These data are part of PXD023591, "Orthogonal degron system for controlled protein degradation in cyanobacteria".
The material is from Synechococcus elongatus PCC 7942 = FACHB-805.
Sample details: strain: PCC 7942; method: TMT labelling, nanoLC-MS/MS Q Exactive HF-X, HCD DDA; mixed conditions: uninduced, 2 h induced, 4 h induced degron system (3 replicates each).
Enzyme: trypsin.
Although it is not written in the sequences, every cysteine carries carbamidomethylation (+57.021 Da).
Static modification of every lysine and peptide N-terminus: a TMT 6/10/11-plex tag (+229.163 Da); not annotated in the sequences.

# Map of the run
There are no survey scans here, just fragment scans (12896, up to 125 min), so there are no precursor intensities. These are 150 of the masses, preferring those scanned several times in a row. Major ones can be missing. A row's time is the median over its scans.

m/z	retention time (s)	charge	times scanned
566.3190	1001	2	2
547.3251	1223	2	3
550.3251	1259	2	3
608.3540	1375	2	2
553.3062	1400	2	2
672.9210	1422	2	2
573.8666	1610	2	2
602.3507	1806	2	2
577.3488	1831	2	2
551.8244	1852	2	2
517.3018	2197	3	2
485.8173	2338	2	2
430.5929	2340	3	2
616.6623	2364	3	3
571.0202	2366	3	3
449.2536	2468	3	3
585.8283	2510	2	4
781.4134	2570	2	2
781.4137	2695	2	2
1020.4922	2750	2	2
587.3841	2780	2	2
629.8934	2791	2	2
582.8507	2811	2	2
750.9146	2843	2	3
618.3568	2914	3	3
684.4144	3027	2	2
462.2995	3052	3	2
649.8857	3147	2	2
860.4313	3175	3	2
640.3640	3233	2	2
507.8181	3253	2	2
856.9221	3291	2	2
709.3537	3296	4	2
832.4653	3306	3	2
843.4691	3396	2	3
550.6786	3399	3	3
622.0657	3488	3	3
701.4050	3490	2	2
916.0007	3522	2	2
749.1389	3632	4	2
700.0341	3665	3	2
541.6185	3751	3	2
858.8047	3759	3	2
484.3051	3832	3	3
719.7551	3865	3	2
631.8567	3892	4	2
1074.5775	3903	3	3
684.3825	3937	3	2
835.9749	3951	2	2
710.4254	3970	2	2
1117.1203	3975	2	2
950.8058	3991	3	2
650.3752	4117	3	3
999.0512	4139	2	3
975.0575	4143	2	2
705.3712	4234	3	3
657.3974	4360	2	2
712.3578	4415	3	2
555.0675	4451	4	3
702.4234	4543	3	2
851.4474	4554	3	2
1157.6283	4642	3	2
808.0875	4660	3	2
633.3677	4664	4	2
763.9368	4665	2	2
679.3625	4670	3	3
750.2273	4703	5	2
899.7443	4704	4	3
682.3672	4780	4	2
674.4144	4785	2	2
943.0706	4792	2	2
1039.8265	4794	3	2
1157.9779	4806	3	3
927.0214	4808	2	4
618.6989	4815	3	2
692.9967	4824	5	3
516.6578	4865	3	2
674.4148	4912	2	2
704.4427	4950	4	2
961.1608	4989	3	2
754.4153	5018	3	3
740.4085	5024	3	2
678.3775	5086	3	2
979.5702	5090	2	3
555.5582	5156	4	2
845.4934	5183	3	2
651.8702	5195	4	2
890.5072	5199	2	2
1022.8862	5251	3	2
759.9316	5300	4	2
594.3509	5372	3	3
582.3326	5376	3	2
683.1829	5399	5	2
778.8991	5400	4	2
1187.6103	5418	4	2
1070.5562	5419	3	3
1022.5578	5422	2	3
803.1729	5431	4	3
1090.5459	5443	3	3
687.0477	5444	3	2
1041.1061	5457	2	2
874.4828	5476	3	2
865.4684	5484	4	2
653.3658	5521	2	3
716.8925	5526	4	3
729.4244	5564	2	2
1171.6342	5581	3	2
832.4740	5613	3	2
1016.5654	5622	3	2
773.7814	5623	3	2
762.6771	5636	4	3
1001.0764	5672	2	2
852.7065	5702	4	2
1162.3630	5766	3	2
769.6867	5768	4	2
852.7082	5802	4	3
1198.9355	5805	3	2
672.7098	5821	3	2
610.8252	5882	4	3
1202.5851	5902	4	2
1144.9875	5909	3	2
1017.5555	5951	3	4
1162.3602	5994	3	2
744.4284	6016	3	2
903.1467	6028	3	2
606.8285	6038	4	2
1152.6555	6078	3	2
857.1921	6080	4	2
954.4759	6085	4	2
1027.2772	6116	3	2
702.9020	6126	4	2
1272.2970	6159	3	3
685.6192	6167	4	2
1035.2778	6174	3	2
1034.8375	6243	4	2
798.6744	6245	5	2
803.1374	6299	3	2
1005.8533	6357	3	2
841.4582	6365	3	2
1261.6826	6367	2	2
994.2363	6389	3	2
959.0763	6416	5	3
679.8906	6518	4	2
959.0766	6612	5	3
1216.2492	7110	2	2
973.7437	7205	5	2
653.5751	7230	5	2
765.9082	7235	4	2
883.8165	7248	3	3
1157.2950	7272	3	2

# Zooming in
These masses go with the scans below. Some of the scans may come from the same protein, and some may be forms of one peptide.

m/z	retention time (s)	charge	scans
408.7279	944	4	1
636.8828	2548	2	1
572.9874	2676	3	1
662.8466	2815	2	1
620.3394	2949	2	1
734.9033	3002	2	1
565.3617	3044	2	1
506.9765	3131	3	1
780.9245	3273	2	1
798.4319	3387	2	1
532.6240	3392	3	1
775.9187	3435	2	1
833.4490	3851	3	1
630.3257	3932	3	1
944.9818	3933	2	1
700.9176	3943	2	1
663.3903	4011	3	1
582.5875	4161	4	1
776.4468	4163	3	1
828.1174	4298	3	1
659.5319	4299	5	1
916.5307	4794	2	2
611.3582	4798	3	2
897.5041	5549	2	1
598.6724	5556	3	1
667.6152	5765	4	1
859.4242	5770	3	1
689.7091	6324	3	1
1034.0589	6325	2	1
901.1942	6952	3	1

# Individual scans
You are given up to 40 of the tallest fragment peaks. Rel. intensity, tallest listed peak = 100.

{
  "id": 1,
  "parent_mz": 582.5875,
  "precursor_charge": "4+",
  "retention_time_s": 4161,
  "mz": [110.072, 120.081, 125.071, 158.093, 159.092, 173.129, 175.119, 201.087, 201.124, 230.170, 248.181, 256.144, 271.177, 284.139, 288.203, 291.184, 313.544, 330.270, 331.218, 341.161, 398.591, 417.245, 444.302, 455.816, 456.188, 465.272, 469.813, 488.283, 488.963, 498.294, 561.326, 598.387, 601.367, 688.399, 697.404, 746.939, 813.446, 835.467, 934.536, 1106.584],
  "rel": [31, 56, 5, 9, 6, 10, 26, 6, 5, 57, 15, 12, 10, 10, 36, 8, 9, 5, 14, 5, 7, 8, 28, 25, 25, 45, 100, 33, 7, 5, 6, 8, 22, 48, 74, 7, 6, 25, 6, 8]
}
Proposed sequence: TIHKPWGDVFSLAELR
Reliability: high, 99%
Source protein: Alanine-glyoxylate aminotransferase (Synpcc7942_2160, Q31L79)
Peaks accounted for:
175.119  y1
288.203  y2
417.245  y3
488.283  y4
601.367  y5
688.399  y6
835.467  y7
934.536  y8
1106.584  y10
331.218  b1
444.302  b2
291.184  b3++
469.813  b4++
313.544  b4+++
697.404  b8++
465.272  b8+++
746.939  b9++
498.294  b9+++
158.093  y1-NH3
271.177  y2-NH3
173.129  SL-CO internal
201.087  AE internal
201.124  SL internal
256.144  PW-CO internal
284.139  PW internal
341.161  PWG internal
456.188  PWGD internal
110.072  immonium H
120.081  immonium F
159.092  immonium W
230.170  whole tag

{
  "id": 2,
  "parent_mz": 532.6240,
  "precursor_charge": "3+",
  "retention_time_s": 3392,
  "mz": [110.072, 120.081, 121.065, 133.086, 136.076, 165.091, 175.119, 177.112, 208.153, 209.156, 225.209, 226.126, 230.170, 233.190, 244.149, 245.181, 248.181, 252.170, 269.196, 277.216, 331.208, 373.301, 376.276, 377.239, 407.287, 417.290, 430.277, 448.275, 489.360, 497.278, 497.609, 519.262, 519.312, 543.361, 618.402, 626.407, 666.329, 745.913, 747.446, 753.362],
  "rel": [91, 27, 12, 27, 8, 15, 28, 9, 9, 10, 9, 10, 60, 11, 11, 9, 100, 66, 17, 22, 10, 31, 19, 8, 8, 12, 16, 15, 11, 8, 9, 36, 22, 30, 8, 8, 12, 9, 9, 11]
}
Proposed sequence: SSDFSNSVLVGVR
Reliability: high, 99%
Source protein: Pentapeptide repeat (Synpcc7942_0313, Q31RH4)
Peaks accounted for:
175.119  y1
331.208  y3
430.277  y4
543.361  y5
519.262  b3
666.329  b4
753.362  b5
120.081  immonium F
230.170  whole tag

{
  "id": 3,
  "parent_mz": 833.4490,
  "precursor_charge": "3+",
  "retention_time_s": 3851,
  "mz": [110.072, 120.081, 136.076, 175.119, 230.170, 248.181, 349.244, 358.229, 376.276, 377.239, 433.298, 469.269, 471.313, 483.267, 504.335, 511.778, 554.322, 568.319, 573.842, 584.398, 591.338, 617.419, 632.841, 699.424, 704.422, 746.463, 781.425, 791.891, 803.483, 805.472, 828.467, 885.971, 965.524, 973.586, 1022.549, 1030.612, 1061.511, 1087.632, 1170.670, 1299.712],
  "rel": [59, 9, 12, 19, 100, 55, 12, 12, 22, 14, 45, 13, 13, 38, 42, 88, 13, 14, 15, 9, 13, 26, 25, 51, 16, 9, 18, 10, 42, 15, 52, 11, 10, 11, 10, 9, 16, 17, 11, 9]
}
Proposed sequence: QLLDEHGIEM(+15.99)GGGLGELAGK
Reliability: high, 99%
Source protein: Alanine-glyoxylate aminotransferase (Synpcc7942_2160, Q31L79)
Peaks accounted for:
376.276  y1
433.298  y2
504.335  y3
617.419  y4
746.463  y5
803.483  y6
973.586  y8
1030.612  y9
1087.632  y10
358.229  b1
471.313  b2
584.398  b3
699.424  b4
828.467  b5
965.524  b6
483.267  b6++
1022.549  b7
511.778  b7++
568.319  b8++
632.841  b9++
791.891  b13++
1170.670  y11-CH4SO
1299.712  y12-CH4SO
110.072  immonium H
230.170  whole tag

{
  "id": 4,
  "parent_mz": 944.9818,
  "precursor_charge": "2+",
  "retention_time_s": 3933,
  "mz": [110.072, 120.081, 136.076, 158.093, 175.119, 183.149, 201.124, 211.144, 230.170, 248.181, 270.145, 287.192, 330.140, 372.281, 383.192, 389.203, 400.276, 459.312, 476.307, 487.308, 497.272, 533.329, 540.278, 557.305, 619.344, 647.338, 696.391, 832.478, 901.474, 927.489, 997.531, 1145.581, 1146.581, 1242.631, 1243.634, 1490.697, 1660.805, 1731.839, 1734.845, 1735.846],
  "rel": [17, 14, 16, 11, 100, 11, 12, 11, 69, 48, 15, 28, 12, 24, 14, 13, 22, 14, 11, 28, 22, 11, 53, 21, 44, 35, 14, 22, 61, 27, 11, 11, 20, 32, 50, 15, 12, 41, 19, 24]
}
Proposed sequence: GLSCPPGVSPFTMGPR
Reliability: fairly high, 90%
Source protein: Alanine-glyoxylate aminotransferase (Synpcc7942_2160, Q31L79)
Peaks accounted for:
175.119  y1
1145.581  y11
1242.631  y12
287.192  b1
400.276  b2
487.308  b3
647.338  b4
997.531  b8
158.093  y1-NH3
372.281  a2
459.312  a3
619.344  a4
120.081  immonium F
230.170  whole tag

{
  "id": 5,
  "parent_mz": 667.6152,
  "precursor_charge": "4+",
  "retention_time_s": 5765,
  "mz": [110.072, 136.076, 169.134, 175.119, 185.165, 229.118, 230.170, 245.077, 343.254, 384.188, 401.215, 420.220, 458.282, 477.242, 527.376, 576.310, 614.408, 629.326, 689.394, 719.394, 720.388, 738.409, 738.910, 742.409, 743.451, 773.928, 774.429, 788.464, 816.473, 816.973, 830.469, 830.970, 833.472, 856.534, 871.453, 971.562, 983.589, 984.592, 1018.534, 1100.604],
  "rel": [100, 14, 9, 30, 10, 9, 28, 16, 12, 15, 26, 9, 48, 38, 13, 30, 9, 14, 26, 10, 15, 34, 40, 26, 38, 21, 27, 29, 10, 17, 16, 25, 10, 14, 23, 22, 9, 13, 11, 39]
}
Proposed sequence: IDPYLRPLYDALHELVEPER
Reliability: high, 99%
Source protein: PhoH-like protein (Synpcc7942_1775, Q31MB4)
Peaks accounted for:
175.119  y1
401.215  y3
629.326  y5
742.409  y6
871.453  y7
343.254  b1
458.282  b2
738.409  b10++
773.928  b11++
830.469  b12++
384.188  y3-NH3
229.118  VE internal
110.072  immonium H
136.076  immonium Y
230.170  whole tag
738.910  b10++ iso1
774.429  b11++ iso1
830.970  b12++ iso1
Another precursor seems to contribute: LALSEIDEIVLVGGSTR, 3+, precursor 667.72. Ions: y4 420.220, y5 477.242, b3 527.376, y6 576.310, b4 614.408, y7 689.394, b5 743.451, y8 788.464, b6 856.534, b7 971.562, b8 1100.604

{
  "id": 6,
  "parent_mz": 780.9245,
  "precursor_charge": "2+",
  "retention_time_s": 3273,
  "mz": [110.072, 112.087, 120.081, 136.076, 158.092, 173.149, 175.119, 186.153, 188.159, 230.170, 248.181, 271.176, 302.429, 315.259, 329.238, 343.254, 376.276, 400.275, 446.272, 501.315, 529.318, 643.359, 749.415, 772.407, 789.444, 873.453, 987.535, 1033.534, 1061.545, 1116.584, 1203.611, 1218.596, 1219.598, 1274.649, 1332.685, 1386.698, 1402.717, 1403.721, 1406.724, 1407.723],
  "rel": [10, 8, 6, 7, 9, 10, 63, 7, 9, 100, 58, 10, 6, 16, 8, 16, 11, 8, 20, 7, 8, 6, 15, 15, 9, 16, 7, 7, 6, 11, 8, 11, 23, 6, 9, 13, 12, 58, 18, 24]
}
Proposed sequence: LGENETIESALR
Reliability: high, 99%
Source protein: Small ribosomal subunit protein bS21 (rpsU, Q31MB5)
Peaks accounted for:
175.119  y1
446.272  y4
789.444  y7
1218.596  y11
343.254  b1
400.275  b2
529.318  b3
643.359  b4
772.407  b5
873.453  b6
158.092  y1-NH3
271.176  y2-NH3
315.259  a1
112.087  immonium R-NH3
230.170  whole tag

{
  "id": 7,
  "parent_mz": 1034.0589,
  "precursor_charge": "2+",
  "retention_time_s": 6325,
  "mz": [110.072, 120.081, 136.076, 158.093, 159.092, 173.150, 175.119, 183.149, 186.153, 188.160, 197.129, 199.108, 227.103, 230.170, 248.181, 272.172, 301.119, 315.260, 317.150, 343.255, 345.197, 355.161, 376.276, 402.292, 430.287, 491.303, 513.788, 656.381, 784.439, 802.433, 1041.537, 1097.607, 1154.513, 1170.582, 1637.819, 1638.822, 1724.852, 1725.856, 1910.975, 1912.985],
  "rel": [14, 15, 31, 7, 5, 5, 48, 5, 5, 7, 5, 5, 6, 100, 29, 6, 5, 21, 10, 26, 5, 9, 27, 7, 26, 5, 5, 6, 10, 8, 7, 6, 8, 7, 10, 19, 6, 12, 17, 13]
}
Proposed sequence: LSPEQIEAVATYVFDR
Reliability: high, 99%
Source protein: Cytochrome c6 (petJ, Q31RP8)
Peaks accounted for:
175.119  y1
1041.537  y9
1170.582  y10
1637.819  y14
1724.852  y15
343.255  b1
430.287  b2
656.381  b4
784.439  b5
1097.607  b8
158.093  y1-NH3
315.260  a1
402.292  a2
199.108  PE-CO internal
227.103  PE internal
355.161  PEQ internal
120.081  immonium F
136.076  immonium Y
230.170  whole tag
1638.822  y14 iso1
1725.856  y15 iso1

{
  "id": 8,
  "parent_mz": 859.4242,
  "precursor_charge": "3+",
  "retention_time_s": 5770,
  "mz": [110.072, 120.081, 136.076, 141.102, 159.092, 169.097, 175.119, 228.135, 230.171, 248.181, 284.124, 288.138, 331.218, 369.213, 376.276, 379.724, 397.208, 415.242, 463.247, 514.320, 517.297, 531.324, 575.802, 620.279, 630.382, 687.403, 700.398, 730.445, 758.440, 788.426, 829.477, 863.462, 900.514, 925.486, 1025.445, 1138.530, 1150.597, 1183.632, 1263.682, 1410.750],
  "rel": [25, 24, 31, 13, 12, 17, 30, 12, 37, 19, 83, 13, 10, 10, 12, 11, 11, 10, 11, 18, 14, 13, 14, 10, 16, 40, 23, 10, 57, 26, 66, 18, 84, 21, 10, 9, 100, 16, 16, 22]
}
Proposed sequence: VANWYLDM(+15.99)SLLNQYWGSDR
Reliability: fairly high, 90%
Source protein: Alanine-glyoxylate aminotransferase (Synpcc7942_2160, Q31L79)
Peaks accounted for:
175.119  y1
620.279  y5
1025.445  y8
1138.530  y9
514.320  b3
700.398  b4
863.462  b5
136.076  immonium Y
159.092  immonium W
230.171  whole tag
Another precursor seems to contribute: TWLGAAAPADLSSVGLGMVFLPQHGAEATIAR, 4+, precursor 859.96. Ions: b2 517.297, y5 531.324, b3 630.382, b4 687.403, b5 758.440, y8 788.426, b6 829.477, b7 900.514, y9 925.486, y11 1150.597, b10 1183.632, y12 1263.682, y13 1410.750

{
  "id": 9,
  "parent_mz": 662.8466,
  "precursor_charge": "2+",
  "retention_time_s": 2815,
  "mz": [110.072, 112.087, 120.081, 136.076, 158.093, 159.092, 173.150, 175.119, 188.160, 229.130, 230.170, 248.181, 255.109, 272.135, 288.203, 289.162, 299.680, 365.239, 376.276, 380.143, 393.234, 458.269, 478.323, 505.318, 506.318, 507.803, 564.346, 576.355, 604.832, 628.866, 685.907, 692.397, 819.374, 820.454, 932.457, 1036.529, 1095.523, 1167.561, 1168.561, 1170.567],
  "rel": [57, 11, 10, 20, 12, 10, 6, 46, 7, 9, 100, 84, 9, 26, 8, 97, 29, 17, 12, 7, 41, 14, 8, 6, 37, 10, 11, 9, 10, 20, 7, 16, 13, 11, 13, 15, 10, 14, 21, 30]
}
Proposed sequence: YIWQTDNR
Reliability: high, 99%
Source protein: Alanine-glyoxylate aminotransferase (Synpcc7942_2160, Q31L79)
Peaks accounted for:
175.119  y1
289.162  y2
819.374  y6
932.457  y7
393.234  b1
506.318  b2
692.397  b3
820.454  b4
1036.529  b6
158.093  y1-NH3
272.135  y2-NH3
365.239  a1
478.323  a2
112.087  immonium R-NH3
136.076  immonium Y
159.092  immonium W
230.170  whole tag

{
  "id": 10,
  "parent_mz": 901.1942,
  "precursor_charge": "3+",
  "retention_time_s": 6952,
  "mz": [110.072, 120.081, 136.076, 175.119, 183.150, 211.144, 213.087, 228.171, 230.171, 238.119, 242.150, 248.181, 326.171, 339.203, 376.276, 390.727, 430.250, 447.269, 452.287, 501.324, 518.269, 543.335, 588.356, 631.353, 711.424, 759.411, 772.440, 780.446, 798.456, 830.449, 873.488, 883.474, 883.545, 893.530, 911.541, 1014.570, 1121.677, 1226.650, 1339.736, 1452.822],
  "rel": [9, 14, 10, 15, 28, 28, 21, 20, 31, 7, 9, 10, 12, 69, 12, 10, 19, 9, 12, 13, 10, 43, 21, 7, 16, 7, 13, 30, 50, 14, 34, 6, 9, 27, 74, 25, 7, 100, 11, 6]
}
Proposed sequence: AELPASLPLQLLPDIAAQLSQQR
Reliability: fairly high, 90%
Source protein: Coenzyme A biosynthesis bifunctional protein CoaBC (coaBC, Q31RJ5)
Peaks accounted for:
175.119  y1
518.269  y4
631.353  y5
759.411  y6
830.449  y7
1014.570  y9
1226.650  y11
1339.736  y12
1452.822  y13
430.250  b2
543.335  b3
711.424  b5
798.456  b6
911.541  b7
1121.677  b9
883.474  y8-H2O
780.446  b6-H2O
893.530  b7-H2O
883.545  a7
183.150  LP-CO internal
211.144  LP internal
213.087  PD internal
242.150  LQ internal
326.171  LPD internal
339.203  PLQ internal
452.287  LPLQ internal
230.171  whole tag

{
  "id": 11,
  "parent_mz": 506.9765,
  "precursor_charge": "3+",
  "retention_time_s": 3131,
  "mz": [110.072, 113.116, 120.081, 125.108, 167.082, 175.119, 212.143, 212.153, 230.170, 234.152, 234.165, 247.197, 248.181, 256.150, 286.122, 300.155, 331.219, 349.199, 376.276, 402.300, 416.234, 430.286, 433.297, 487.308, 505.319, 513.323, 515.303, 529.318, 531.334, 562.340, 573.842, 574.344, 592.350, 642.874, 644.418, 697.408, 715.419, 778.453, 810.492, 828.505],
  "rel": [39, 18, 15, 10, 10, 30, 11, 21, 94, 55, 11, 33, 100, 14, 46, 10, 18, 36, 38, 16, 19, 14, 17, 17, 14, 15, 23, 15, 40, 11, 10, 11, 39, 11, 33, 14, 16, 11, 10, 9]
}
Proposed sequence: TVTLPSVSEK
Reliability: high, 99%
Source protein: Alanine-glyoxylate aminotransferase (Synpcc7942_2160, Q31L79)
Peaks accounted for:
376.276  y1
505.319  y2
592.350  y3
778.453  y5
331.219  b1
430.286  b2
531.334  b3
644.418  b4
828.505  b6
487.308  y2-H2O
574.344  y3-H2O
513.323  b3-H2O
810.492  b6-H2O
230.170  whole tag

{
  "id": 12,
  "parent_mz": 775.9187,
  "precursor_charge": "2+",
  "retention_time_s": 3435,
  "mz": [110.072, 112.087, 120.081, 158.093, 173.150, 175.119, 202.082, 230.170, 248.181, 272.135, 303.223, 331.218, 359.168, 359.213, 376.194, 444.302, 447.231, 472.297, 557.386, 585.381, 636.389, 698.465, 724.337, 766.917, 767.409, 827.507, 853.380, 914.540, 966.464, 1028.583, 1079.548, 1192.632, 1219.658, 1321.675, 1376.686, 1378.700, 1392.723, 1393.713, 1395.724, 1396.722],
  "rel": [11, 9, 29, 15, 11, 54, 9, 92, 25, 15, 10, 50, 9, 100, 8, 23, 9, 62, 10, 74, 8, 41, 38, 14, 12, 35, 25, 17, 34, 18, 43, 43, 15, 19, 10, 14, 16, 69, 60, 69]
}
Proposed sequence: EILIESNFSNR
Reliability: high, 99%
Source protein: Pentapeptide repeat (Synpcc7942_0313, Q31RH4)
Peaks accounted for:
175.119  y1
376.194  y3
724.337  y6
853.380  y7
966.464  y8
1079.548  y9
1192.632  y10
359.213  b1
472.297  b2
585.381  b3
698.465  b4
827.507  b5
914.540  b6
1028.583  b7
158.093  y1-NH3
272.135  y2-NH3
359.168  y3-NH3
331.218  a1
444.302  a2
557.386  a3
766.917  precursor-H2O++
767.409  precursor-NH3++
202.082  SN internal
112.087  immonium R-NH3
120.081  immonium F
230.170  whole tag

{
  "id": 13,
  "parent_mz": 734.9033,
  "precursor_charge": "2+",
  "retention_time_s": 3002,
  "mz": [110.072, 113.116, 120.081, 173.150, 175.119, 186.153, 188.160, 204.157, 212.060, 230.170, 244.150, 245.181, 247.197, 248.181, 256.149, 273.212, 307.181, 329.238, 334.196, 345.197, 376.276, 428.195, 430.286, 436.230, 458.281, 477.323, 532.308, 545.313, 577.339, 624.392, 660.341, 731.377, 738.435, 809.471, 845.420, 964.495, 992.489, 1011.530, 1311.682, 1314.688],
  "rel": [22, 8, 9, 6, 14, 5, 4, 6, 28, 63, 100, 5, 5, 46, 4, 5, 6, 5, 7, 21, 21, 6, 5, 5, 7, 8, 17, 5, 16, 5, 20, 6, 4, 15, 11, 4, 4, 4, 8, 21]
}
Proposed sequence: DLSDANFTK
Reliability: high, 99%
Source protein: Pentapeptide repeat (Synpcc7942_0313, Q31RH4)
Peaks accounted for:
376.276  y1
477.323  y2
624.392  y3
738.435  y4
809.471  y5
1011.530  y7
345.197  b1
458.281  b2
545.313  b3
660.341  b4
731.377  b5
845.420  b6
992.489  b7
430.286  a2
964.495  a7
120.081  immonium F
230.170  whole tag

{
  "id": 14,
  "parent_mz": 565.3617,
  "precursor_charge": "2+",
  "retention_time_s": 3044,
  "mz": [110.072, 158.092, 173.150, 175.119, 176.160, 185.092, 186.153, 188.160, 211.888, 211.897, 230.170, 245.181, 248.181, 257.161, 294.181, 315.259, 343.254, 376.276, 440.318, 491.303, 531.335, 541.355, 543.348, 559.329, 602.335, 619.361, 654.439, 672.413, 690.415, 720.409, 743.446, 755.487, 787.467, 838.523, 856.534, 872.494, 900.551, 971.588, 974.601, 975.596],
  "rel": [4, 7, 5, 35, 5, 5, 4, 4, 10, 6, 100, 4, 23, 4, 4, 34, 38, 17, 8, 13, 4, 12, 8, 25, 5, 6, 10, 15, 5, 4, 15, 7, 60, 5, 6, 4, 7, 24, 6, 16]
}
Proposed sequence: LPTLTTVR
Reliability: high, 99%
Source protein: Alanine-glyoxylate aminotransferase (Synpcc7942_2160, Q31L79)
Peaks accounted for:
175.119  y1
690.415  y6
787.467  y7
343.254  b1
541.355  b3
654.439  b4
755.487  b5
856.534  b6
158.092  y1-NH3
257.161  y2-NH3
838.523  b6-H2O
315.259  a1
230.170  whole tag
Another precursor seems to contribute: LSEIAETTQDK, 3+, precursor 564.99. Ions: y1 376.276, y2 491.303, b3 559.329, y3 619.361, b4 672.413, y4 720.409, b5 743.446, b6 872.494

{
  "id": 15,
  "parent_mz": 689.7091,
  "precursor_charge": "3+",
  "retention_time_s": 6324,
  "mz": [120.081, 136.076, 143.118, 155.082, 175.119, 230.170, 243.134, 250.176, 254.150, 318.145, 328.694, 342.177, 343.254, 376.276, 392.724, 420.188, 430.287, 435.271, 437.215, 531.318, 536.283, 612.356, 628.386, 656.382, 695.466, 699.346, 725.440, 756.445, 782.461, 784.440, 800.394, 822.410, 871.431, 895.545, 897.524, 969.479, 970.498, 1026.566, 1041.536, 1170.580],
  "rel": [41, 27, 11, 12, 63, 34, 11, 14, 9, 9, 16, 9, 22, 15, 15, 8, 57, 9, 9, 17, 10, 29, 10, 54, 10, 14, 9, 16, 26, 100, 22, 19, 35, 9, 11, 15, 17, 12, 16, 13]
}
Same neutral mass as scan 7, in a different charge state and at about the same time. The peaks in common include that scan's b1, b2, b4, b5, y1, y9 and y10.
Proposed sequence: LSPEQIEAVATYVFDR
Reliability: high, 99%
Source protein: Cytochrome c6 (petJ, Q31RP8)
Peaks accounted for:
175.119  y1
437.215  y3
536.283  y4
699.346  y5
800.394  y6
871.431  y7
970.498  y8
1041.536  y9
1170.580  y10
343.254  b1
430.287  b2
656.382  b4
784.440  b5
897.524  b6
1026.566  b7
420.188  y3-NH3
628.386  a4
756.445  a5
243.134  IE internal
120.081  immonium F
136.076  immonium Y
230.170  whole tag
Another precursor seems to contribute: LGPDIGLQGNIDPGVLFGSQDFIR, 4+, precursor 690.13. Ions: y3 435.271, b4 612.356, b5 725.440, b6 782.461, y7 822.410, b7 895.545, y8 969.479

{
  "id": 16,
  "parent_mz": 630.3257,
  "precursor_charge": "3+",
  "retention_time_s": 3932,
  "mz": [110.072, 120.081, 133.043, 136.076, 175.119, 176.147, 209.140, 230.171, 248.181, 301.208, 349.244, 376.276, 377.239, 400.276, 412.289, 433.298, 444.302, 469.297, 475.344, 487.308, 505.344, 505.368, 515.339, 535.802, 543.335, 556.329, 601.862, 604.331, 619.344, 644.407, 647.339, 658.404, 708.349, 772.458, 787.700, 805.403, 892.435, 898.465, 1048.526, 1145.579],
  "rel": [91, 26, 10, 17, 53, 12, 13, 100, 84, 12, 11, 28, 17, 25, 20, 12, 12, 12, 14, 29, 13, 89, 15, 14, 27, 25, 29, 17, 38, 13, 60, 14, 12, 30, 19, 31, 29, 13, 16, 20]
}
Same neutral mass as scan 4, in a different charge state and at about the same time. The peaks in common include scan 4's b2, b3, b4, y1 and y11.
Proposed sequence: GLSCPPGVSPFTMGPR
Reliability: high, 99%
Source protein: Alanine-glyoxylate aminotransferase (Synpcc7942_2160, Q31L79)
Peaks accounted for:
175.119  y1
708.349  y6
805.403  y7
892.435  y8
1048.526  y10
1145.579  y11
400.276  b2
487.308  b3
647.339  b4
898.465  b7
469.297  b3-H2O
619.344  a4
120.081  immonium F
133.043  immonium C(cam)
230.171  whole tag

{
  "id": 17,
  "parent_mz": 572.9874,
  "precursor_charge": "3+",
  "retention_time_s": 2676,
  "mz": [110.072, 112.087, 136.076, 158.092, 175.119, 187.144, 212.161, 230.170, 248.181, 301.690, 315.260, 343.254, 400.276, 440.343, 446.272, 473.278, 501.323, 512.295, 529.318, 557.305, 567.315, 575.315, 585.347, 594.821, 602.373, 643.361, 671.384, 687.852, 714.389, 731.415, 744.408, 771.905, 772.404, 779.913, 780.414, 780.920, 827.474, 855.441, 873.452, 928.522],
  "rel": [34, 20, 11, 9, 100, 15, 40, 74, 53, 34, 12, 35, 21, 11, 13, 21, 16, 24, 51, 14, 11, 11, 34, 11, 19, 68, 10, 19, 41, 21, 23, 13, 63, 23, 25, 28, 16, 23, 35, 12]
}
Relative to scan 6, the neutral mass is about 156.11 Da heavier. Shared peaks include scan 6's b1, b2, b3, b4, b5, b6 and y1. Moved by the same mass: that scan's y4 to 602.373 (y5 here).
Proposed sequence: LGENETIESALRR
Reliability: high, 99%
Source protein: Small ribosomal subunit protein bS21 (rpsU, Q31MB5)
Peaks accounted for:
175.119  y1
602.373  y5
301.690  y5++
731.415  y6
473.278  y8++
594.821  y10++
687.852  y12++
343.254  b1
400.276  b2
529.318  b3
643.361  b4
772.404  b5
873.452  b6
158.092  y1-NH3
585.347  y5-NH3
714.389  y6-NH3
827.474  y7-NH3
928.522  y8-NH3
855.441  b6-H2O
315.260  a1
501.323  a3
744.408  a5
567.315  precursor-NH3+++
112.087  immonium R-NH3
230.170  whole tag

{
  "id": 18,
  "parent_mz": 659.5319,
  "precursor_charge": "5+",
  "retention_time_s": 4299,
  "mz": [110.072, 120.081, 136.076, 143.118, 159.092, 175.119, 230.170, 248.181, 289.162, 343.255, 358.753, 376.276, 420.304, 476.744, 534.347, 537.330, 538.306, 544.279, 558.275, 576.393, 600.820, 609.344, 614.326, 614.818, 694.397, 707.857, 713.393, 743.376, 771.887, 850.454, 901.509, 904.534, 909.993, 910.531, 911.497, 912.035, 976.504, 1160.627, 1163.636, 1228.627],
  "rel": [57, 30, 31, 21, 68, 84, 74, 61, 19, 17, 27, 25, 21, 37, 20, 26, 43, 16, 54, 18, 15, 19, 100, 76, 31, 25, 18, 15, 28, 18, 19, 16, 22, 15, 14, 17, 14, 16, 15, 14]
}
Proposed sequence: HRDNAEYLWAGLEDLGLTCHVPVENR
Reliability: fairly high, 90%
Source protein: Alanine-glyoxylate aminotransferase (Synpcc7942_2160, Q31L79)
Peaks accounted for:
175.119  y1
289.162  y2
614.326  y5
713.393  y6
850.454  y7
476.744  b6++
558.275  b7++
1228.627  b8
614.818  b8++
707.857  b9++
743.376  b10++
771.887  b11++
110.072  immonium H
136.076  immonium Y
159.092  immonium W
230.170  whole tag

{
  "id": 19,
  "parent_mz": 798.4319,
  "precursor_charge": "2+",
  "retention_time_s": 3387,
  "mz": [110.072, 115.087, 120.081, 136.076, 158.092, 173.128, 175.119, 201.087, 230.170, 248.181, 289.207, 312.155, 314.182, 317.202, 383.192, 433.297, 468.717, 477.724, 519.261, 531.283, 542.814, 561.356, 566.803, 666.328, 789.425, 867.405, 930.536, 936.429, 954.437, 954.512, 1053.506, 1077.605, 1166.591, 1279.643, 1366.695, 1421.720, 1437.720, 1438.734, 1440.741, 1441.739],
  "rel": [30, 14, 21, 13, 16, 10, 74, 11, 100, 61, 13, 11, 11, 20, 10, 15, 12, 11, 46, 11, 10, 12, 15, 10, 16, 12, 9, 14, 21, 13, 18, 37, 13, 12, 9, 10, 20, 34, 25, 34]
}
The same neutral mass as scan 2, at another charge and at about the same time. Shared peaks include that scan's b3, b4 and y1.
Proposed sequence: SSDFSNSVLVGVR
Reliability: high, 99%
Source protein: Pentapeptide repeat (Synpcc7942_0313, Q31RH4)
Peaks accounted for:
175.119  y1
930.536  y9
1077.605  y10
317.202  b1
519.261  b3
666.328  b4
867.405  b6
954.437  b7
1053.506  b8
1166.591  b9
158.092  y1-NH3
314.182  y3-NH3
936.429  b7-H2O
289.207  a1
789.425  precursor-H2O++
120.081  immonium F
230.170  whole tag

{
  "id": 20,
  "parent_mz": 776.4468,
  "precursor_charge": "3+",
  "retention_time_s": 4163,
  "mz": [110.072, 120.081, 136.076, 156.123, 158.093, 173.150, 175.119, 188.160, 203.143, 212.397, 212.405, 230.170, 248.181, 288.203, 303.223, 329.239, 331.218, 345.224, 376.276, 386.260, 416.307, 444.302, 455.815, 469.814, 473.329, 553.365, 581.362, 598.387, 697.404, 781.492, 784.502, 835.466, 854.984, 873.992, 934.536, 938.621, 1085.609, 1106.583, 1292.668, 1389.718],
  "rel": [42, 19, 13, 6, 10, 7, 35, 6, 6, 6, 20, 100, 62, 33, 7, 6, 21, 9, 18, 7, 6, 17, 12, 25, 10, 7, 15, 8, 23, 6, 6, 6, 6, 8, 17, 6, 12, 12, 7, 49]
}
The same neutral mass as scan 1, at another charge and at about the same time. The peaks in common include scan 1's b2, b4++, b8++, y1, y2, y7, y8 and y10.
Proposed sequence: TIHKPWGDVFSLAELR
Reliability: high, 99%
Source protein: Alanine-glyoxylate aminotransferase (Synpcc7942_2160, Q31L79)
Peaks accounted for:
175.119  y1
288.203  y2
835.466  y7
934.536  y8
1106.583  y10
1292.668  y11
1389.718  y12
873.992  y13++
331.218  b1
444.302  b2
581.362  b3
938.621  b4
469.814  b4++
697.404  b8++
158.093  y1-NH3
854.984  b11-H2O++
303.223  a1
416.307  a2
553.365  a3
110.072  immonium H
120.081  immonium F
230.170  whole tag

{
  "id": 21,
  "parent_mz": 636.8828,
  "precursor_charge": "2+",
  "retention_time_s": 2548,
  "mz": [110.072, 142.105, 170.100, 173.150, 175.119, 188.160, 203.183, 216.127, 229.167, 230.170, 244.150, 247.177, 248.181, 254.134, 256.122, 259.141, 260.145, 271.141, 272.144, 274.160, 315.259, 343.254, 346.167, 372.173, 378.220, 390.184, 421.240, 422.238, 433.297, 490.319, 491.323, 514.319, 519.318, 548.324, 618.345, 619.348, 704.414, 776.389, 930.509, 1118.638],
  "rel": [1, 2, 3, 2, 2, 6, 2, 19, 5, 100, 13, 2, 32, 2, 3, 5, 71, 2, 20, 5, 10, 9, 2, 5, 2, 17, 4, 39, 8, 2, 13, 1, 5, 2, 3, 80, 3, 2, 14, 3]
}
Proposed sequence: IPEGVDGK
Reliability: fairly high, 90%
Source protein: Alanine-glyoxylate aminotransferase (Synpcc7942_2160, Q31L79)
Peaks accounted for:
433.297  y2
548.324  y3
704.414  y5
930.509  y7
343.254  b1
315.259  a1
230.170  whole tag

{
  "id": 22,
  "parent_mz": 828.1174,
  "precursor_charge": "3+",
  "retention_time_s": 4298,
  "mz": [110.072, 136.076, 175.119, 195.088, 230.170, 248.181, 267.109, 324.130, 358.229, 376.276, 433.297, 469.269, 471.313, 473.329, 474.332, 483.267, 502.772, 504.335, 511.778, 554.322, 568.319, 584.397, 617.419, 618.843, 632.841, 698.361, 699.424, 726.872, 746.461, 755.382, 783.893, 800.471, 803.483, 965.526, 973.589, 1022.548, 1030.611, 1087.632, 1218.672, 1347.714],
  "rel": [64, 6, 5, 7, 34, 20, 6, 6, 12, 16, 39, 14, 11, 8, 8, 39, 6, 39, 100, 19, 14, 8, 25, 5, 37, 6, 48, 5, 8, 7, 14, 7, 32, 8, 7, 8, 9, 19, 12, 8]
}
Relative to scan 3, the neutral mass is about 15.99 Da lighter. Shared peaks include that scan's y2, y3, y4, y5, y6, y8, y9 and y10. Moved by the same mass, divided by the ion's charge: scan 3's b13++ to 783.893.
Proposed sequence: QLLDEHGIEMGGGLGELAGK
Reliability: high, 99%
Source protein: Alanine-glyoxylate aminotransferase (Synpcc7942_2160, Q31L79)
Peaks accounted for:
376.276  y1
433.297  y2
504.335  y3
617.419  y4
746.461  y5
803.483  y6
973.589  y8
1030.611  y9
1087.632  y10
1218.672  y11
1347.714  y12
358.229  b1
471.313  b2
584.397  b3
699.424  b4
965.526  b6
483.267  b6++
1022.548  b7
511.778  b7++
568.319  b8++
632.841  b9++
698.361  b10++
726.872  b11++
755.382  b12++
783.893  b13++
502.772  b7-H2O++
195.088  HG internal
267.109  EH internal
324.130  EHG internal
110.072  immonium H
230.170  whole tag

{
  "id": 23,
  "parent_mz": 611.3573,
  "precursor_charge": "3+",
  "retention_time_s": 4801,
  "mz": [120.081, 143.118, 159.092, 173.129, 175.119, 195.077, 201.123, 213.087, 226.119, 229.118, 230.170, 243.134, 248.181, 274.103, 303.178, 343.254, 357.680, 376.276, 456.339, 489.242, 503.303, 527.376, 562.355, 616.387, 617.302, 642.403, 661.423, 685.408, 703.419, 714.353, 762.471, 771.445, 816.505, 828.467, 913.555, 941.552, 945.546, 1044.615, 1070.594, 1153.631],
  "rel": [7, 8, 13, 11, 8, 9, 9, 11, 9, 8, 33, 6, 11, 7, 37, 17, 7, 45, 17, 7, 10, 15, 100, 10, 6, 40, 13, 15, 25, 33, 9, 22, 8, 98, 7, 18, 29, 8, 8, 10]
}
Proposed sequence: LIADEGIETVWK
Reliability: high, 99%
Source protein: Alanine-glyoxylate aminotransferase (Synpcc7942_2160, Q31L79)
Peaks accounted for:
376.276  y1
562.355  y2
661.423  y3
762.471  y4
343.254  b1
456.339  b2
527.376  b3
642.403  b4
771.445  b5
828.467  b6
941.552  b7
1070.594  b8
1153.631  b9-H2O
913.555  a7
173.129  TV-CO internal
201.123  TV internal
243.134  IE internal
159.092  immonium W
230.170  whole tag
Another precursor seems to contribute: VSSLSLEVVEASEGLPQADQR, 4+, precursor 611.58. Ions: y1 175.119, y2 303.178, y4 489.242, b3 503.303, b4 616.387, y5 617.302, b5 703.419, y6 714.353, b6 816.505, b7 945.546, b8 1044.615

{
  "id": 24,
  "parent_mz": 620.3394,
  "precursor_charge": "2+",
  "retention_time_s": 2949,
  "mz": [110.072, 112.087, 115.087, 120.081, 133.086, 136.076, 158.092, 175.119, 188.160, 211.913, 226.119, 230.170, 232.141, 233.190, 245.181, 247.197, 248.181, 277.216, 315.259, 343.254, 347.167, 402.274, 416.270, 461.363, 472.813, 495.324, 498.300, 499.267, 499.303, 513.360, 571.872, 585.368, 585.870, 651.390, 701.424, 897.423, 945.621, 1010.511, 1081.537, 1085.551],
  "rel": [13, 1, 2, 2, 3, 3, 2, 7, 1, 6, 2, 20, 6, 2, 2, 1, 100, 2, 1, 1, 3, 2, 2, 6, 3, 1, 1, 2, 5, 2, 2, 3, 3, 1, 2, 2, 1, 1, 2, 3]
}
Proposed sequence: IGLMGYNSR
Reliability: fairly high, 90%
Source protein: Alanine-glyoxylate aminotransferase (Synpcc7942_2160, Q31L79)
Peaks accounted for:
175.119  y1
897.423  y8
343.254  b1
513.360  b3
701.424  b5
158.092  y1-NH3
315.259  a1
112.087  immonium R-NH3
136.076  immonium Y
230.170  whole tag

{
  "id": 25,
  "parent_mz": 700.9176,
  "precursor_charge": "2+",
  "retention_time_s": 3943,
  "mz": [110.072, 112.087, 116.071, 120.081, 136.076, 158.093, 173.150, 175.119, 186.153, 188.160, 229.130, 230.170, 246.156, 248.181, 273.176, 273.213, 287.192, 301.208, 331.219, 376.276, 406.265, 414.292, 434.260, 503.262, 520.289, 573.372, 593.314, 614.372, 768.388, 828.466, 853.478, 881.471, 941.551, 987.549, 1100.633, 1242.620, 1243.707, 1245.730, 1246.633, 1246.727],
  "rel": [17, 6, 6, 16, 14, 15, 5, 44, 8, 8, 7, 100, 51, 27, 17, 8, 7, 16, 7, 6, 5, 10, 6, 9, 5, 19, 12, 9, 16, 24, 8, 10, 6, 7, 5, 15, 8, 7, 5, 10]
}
Proposed sequence: AIAEVDILTAR
Reliability: high, 99%
Source protein: PhoH-like protein (Synpcc7942_1775, Q31MB4)
Peaks accounted for:
175.119  y1
246.156  y2
573.372  y5
287.192  y5++
987.549  y9
1100.633  y10
301.208  b1
414.292  b2
614.372  b4
828.466  b6
941.551  b7
158.093  y1-NH3
229.130  y2-NH3
273.213  a1
112.087  immonium R-NH3
230.170  whole tag

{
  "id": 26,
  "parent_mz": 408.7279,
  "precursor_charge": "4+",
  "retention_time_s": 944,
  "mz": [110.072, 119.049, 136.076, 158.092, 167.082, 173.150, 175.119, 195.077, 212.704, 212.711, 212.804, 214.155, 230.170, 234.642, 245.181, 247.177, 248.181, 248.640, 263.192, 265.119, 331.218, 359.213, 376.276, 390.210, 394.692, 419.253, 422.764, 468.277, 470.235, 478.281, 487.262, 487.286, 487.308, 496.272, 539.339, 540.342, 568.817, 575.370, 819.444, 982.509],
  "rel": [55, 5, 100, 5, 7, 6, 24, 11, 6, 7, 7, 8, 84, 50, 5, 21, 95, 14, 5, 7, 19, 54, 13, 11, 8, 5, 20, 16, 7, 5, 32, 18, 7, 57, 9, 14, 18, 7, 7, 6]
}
Proposed sequence: EHYEKPSQR
Reliability: high, 99%
Source protein: Small ribosomal subunit protein bS21 (rpsU, Q31MB5)
Peaks accounted for:
175.119  y1
390.210  y3
487.262  y4
422.764  y5++
487.286  y6++
568.817  y7++
359.213  b1
496.272  b2
248.640  b2++
394.692  b4++
158.092  y1-NH3
470.235  y4-NH3
478.281  y6-H2O++
331.218  a1
468.277  a2
487.308  EK internal
110.072  immonium H
136.076  immonium Y
230.170  whole tag

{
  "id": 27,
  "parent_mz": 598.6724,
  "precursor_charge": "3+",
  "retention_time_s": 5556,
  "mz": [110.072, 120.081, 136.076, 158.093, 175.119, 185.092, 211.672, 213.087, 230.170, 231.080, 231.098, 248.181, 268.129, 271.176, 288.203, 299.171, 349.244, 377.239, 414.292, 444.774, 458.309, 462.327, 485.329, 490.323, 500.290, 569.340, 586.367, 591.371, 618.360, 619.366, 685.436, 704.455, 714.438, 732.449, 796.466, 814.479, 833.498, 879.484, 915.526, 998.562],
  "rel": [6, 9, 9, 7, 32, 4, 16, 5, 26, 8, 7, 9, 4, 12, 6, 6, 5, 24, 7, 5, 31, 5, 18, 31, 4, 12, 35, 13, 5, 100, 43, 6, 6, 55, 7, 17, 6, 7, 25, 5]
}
Proposed sequence: FLELM(+15.99)TEVQGLLR
Reliability: high, 99%
Source protein: Alanine-glyoxylate aminotransferase (Synpcc7942_2160, Q31L79)
Peaks accounted for:
175.119  y1
288.203  y2
458.309  y4
586.367  y5
685.436  y6
814.479  y7
915.526  y8
377.239  b1
490.323  b2
619.366  b3
732.449  b4
879.484  b5
158.093  y1-NH3
271.176  y2-NH3
569.340  y5-NH3
796.466  y7-H2O
998.562  y9-CH4SO
714.438  b4-H2O
349.244  a1
462.327  a2
591.371  a3
704.455  a4
213.087  TE-H2O internal
231.098  TE internal
299.171  QGL internal
120.081  immonium F
230.170  whole tag

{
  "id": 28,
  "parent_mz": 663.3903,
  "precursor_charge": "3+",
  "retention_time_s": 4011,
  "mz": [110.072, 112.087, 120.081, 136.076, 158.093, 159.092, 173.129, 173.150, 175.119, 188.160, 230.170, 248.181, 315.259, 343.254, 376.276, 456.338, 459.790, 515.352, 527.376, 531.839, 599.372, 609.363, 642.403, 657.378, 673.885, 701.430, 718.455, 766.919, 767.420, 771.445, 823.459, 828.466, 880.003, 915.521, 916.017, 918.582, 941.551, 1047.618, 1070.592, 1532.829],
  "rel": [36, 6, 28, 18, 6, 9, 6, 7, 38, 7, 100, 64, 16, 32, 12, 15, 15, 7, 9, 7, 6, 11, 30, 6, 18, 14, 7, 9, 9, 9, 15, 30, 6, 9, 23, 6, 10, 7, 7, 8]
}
Compared with scan 23, this peptide measures about 156.10 Da heavier. Recurring here: scan 23's b1, b2, b3, b4, b5, b6, b7 and b8. Moved by the same mass: scan 23's y2 to 718.455 (y3 here).
Proposed sequence: LIADEGIETVWKR
Reliability: high, 99%
Source protein: Alanine-glyoxylate aminotransferase (Synpcc7942_2160, Q31L79)
Peaks accounted for:
175.119  y1
718.455  y3
459.790  y5++
1047.618  y6
609.363  y8++
673.885  y9++
1532.829  y11
766.919  y11++
823.459  y12++
343.254  b1
456.338  b2
527.376  b3
642.403  b4
771.445  b5
828.466  b6
941.551  b7
1070.592  b8
158.093  y1-NH3
515.352  y2-NH3
701.430  y3-NH3
315.259  a1
112.087  immonium R-NH3
159.092  immonium W
230.170  whole tag
767.420  y11++ iso1

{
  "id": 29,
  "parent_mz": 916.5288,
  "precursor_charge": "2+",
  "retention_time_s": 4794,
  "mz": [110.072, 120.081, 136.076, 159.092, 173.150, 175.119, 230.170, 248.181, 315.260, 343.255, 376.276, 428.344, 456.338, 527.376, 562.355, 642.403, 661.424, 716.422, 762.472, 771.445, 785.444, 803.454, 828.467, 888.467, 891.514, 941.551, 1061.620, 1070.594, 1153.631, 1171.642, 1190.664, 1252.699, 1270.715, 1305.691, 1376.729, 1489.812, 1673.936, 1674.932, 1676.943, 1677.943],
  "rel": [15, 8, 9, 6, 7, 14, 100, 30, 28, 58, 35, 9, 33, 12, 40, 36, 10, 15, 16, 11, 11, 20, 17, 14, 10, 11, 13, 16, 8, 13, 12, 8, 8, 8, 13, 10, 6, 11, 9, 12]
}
Same neutral mass as scan 23, in a different charge state and at about the same time. Shared peaks include scan 23's b5, b6, b7, b8, y1, y2, y3 and y4.
Proposed sequence: LIADEGIETVWK
Reliability: high, 99%
Source protein: Alanine-glyoxylate aminotransferase (Synpcc7942_2160, Q31L79)
Peaks accounted for:
376.276  y1
562.355  y2
661.424  y3
762.472  y4
891.514  y5
1061.620  y7
1190.664  y8
1305.691  y9
1376.729  y10
1489.812  y11
343.255  b1
456.338  b2
527.376  b3
642.403  b4
771.445  b5
828.467  b6
941.551  b7
1070.594  b8
1171.642  b9
1270.715  b10
1153.631  b9-H2O
1252.699  b10-H2O
315.260  a1
428.344  a2
159.092  immonium W
230.170  whole tag

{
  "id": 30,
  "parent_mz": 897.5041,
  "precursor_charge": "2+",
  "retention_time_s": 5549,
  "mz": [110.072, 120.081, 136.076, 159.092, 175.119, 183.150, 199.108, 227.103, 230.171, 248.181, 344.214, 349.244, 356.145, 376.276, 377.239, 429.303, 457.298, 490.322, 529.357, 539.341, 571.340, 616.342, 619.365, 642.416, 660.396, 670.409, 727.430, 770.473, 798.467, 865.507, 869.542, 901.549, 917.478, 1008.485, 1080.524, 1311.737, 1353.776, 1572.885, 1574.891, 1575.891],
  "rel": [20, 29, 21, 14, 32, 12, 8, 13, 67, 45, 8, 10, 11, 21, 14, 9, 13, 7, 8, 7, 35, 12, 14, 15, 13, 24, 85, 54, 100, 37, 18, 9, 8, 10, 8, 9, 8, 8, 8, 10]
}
Same neutral mass as scan 27, in a different charge state and at about the same time. Recurring here: scan 27's b1, b2, b3 and y1.
Proposed sequence: FLELM(+15.99)TEVQGLLR
Reliability: fairly high, 90%
Source protein: Alanine-glyoxylate aminotransferase (Synpcc7942_2160, Q31L79)
Peaks accounted for:
175.119  y1
377.239  b1
490.322  b2
619.365  b3
1353.776  y12-CH4SO
349.244  a1
865.507  precursor-CH4SO++
120.081  immonium F
230.171  whole tag

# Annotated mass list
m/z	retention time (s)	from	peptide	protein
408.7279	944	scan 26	EHYEKPSQR	rpsU
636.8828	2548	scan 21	IPEGVDGK	Alanine-glyoxylate aminotransferase (Q31L79)
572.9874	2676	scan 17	LGENETIESALRR	rpsU
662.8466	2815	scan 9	YIWQTDNR	Alanine-glyoxylate aminotransferase (Q31L79)
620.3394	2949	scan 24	IGLMGYNSR	Alanine-glyoxylate aminotransferase (Q31L79)
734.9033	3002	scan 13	DLSDANFTK	Pentapeptide repeat (Q31RH4)
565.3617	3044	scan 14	LPTLTTVR	Alanine-glyoxylate aminotransferase (Q31L79)
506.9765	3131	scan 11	TVTLPSVSEK	Alanine-glyoxylate aminotransferase (Q31L79)
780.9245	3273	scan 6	LGENETIESALR	rpsU
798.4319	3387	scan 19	SSDFSNSVLVGVR	Pentapeptide repeat (Q31RH4)
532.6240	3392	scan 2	SSDFSNSVLVGVR	Pentapeptide repeat (Q31RH4)
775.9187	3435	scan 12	EILIESNFSNR	Pentapeptide repeat (Q31RH4)
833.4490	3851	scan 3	QLLDEHGIEM(+15.99)GGGLGELAGK	Alanine-glyoxylate aminotransferase (Q31L79)
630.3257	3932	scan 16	GLSCPPGVSPFTMGPR	Alanine-glyoxylate aminotransferase (Q31L79)
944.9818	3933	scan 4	GLSCPPGVSPFTMGPR	Alanine-glyoxylate aminotransferase (Q31L79)
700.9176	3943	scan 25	AIAEVDILTAR	PhoH-like protein (Q31MB4)
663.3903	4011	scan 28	LIADEGIETVWKR	Alanine-glyoxylate aminotransferase (Q31L79)
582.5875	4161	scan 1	TIHKPWGDVFSLAELR	Alanine-glyoxylate aminotransferase (Q31L79)
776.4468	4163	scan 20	TIHKPWGDVFSLAELR	Alanine-glyoxylate aminotransferase (Q31L79)
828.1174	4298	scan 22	QLLDEHGIEMGGGLGELAGK	Alanine-glyoxylate aminotransferase (Q31L79)
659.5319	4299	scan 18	HRDNAEYLWAGLEDLGLTCHVPVENR	Alanine-glyoxylate aminotransferase (Q31L79)
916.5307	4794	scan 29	LIADEGIETVWK	Alanine-glyoxylate aminotransferase (Q31L79)
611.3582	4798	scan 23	LIADEGIETVWK	Alanine-glyoxylate aminotransferase (Q31L79)
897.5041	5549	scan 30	FLELM(+15.99)TEVQGLLR	Alanine-glyoxylate aminotransferase (Q31L79)
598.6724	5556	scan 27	FLELM(+15.99)TEVQGLLR	Alanine-glyoxylate aminotransferase (Q31L79)
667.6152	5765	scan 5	IDPYLRPLYDALHELVEPER	PhoH-like protein (Q31MB4)
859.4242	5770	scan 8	VANWYLDM(+15.99)SLLNQYWGSDR	Alanine-glyoxylate aminotransferase (Q31L79)
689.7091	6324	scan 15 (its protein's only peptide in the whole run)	LSPEQIEAVATYVFDR	petJ (rests on one peptide)
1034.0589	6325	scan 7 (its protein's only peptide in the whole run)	LSPEQIEAVATYVFDR	petJ (rests on one peptide)
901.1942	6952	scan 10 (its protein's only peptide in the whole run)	AELPASLPLQLLPDIAAQLSQQR	coaBC (rests on one peptide)

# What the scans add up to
- Scans 1, 3, 4, 8, 9, 11, 14, 16, 18, 20, 21, 22, 23, 24, 27, 28, 29 and 30: 13 peptides of Alanine-glyoxylate aminotransferase (Synpcc7942_2160, Q31L79). These scans cover residues 2-11, 54-74, 126-141, 211-226, 238-256, 276-330, 335-354 and 358-366 of its 384 residues.
- Scans 2, 12, 13 and 19: 3 peptides of Pentapeptide repeat (Synpcc7942_0313, Q31RH4). These scans cover residues 43-62 and 67-79 of its 170 residues.
- Scans 5 and 25: 2 peptides of PhoH-like protein (Synpcc7942_1775, Q31MB4). These scans cover residues 71-81 and 183-202 of its 321 residues.
- Scans 6, 17 and 26: 3 peptides of Small ribosomal subunit protein bS21 (rpsU, Q31MB5). These scans cover residues 6-18 and 36-44 of its 57 residues.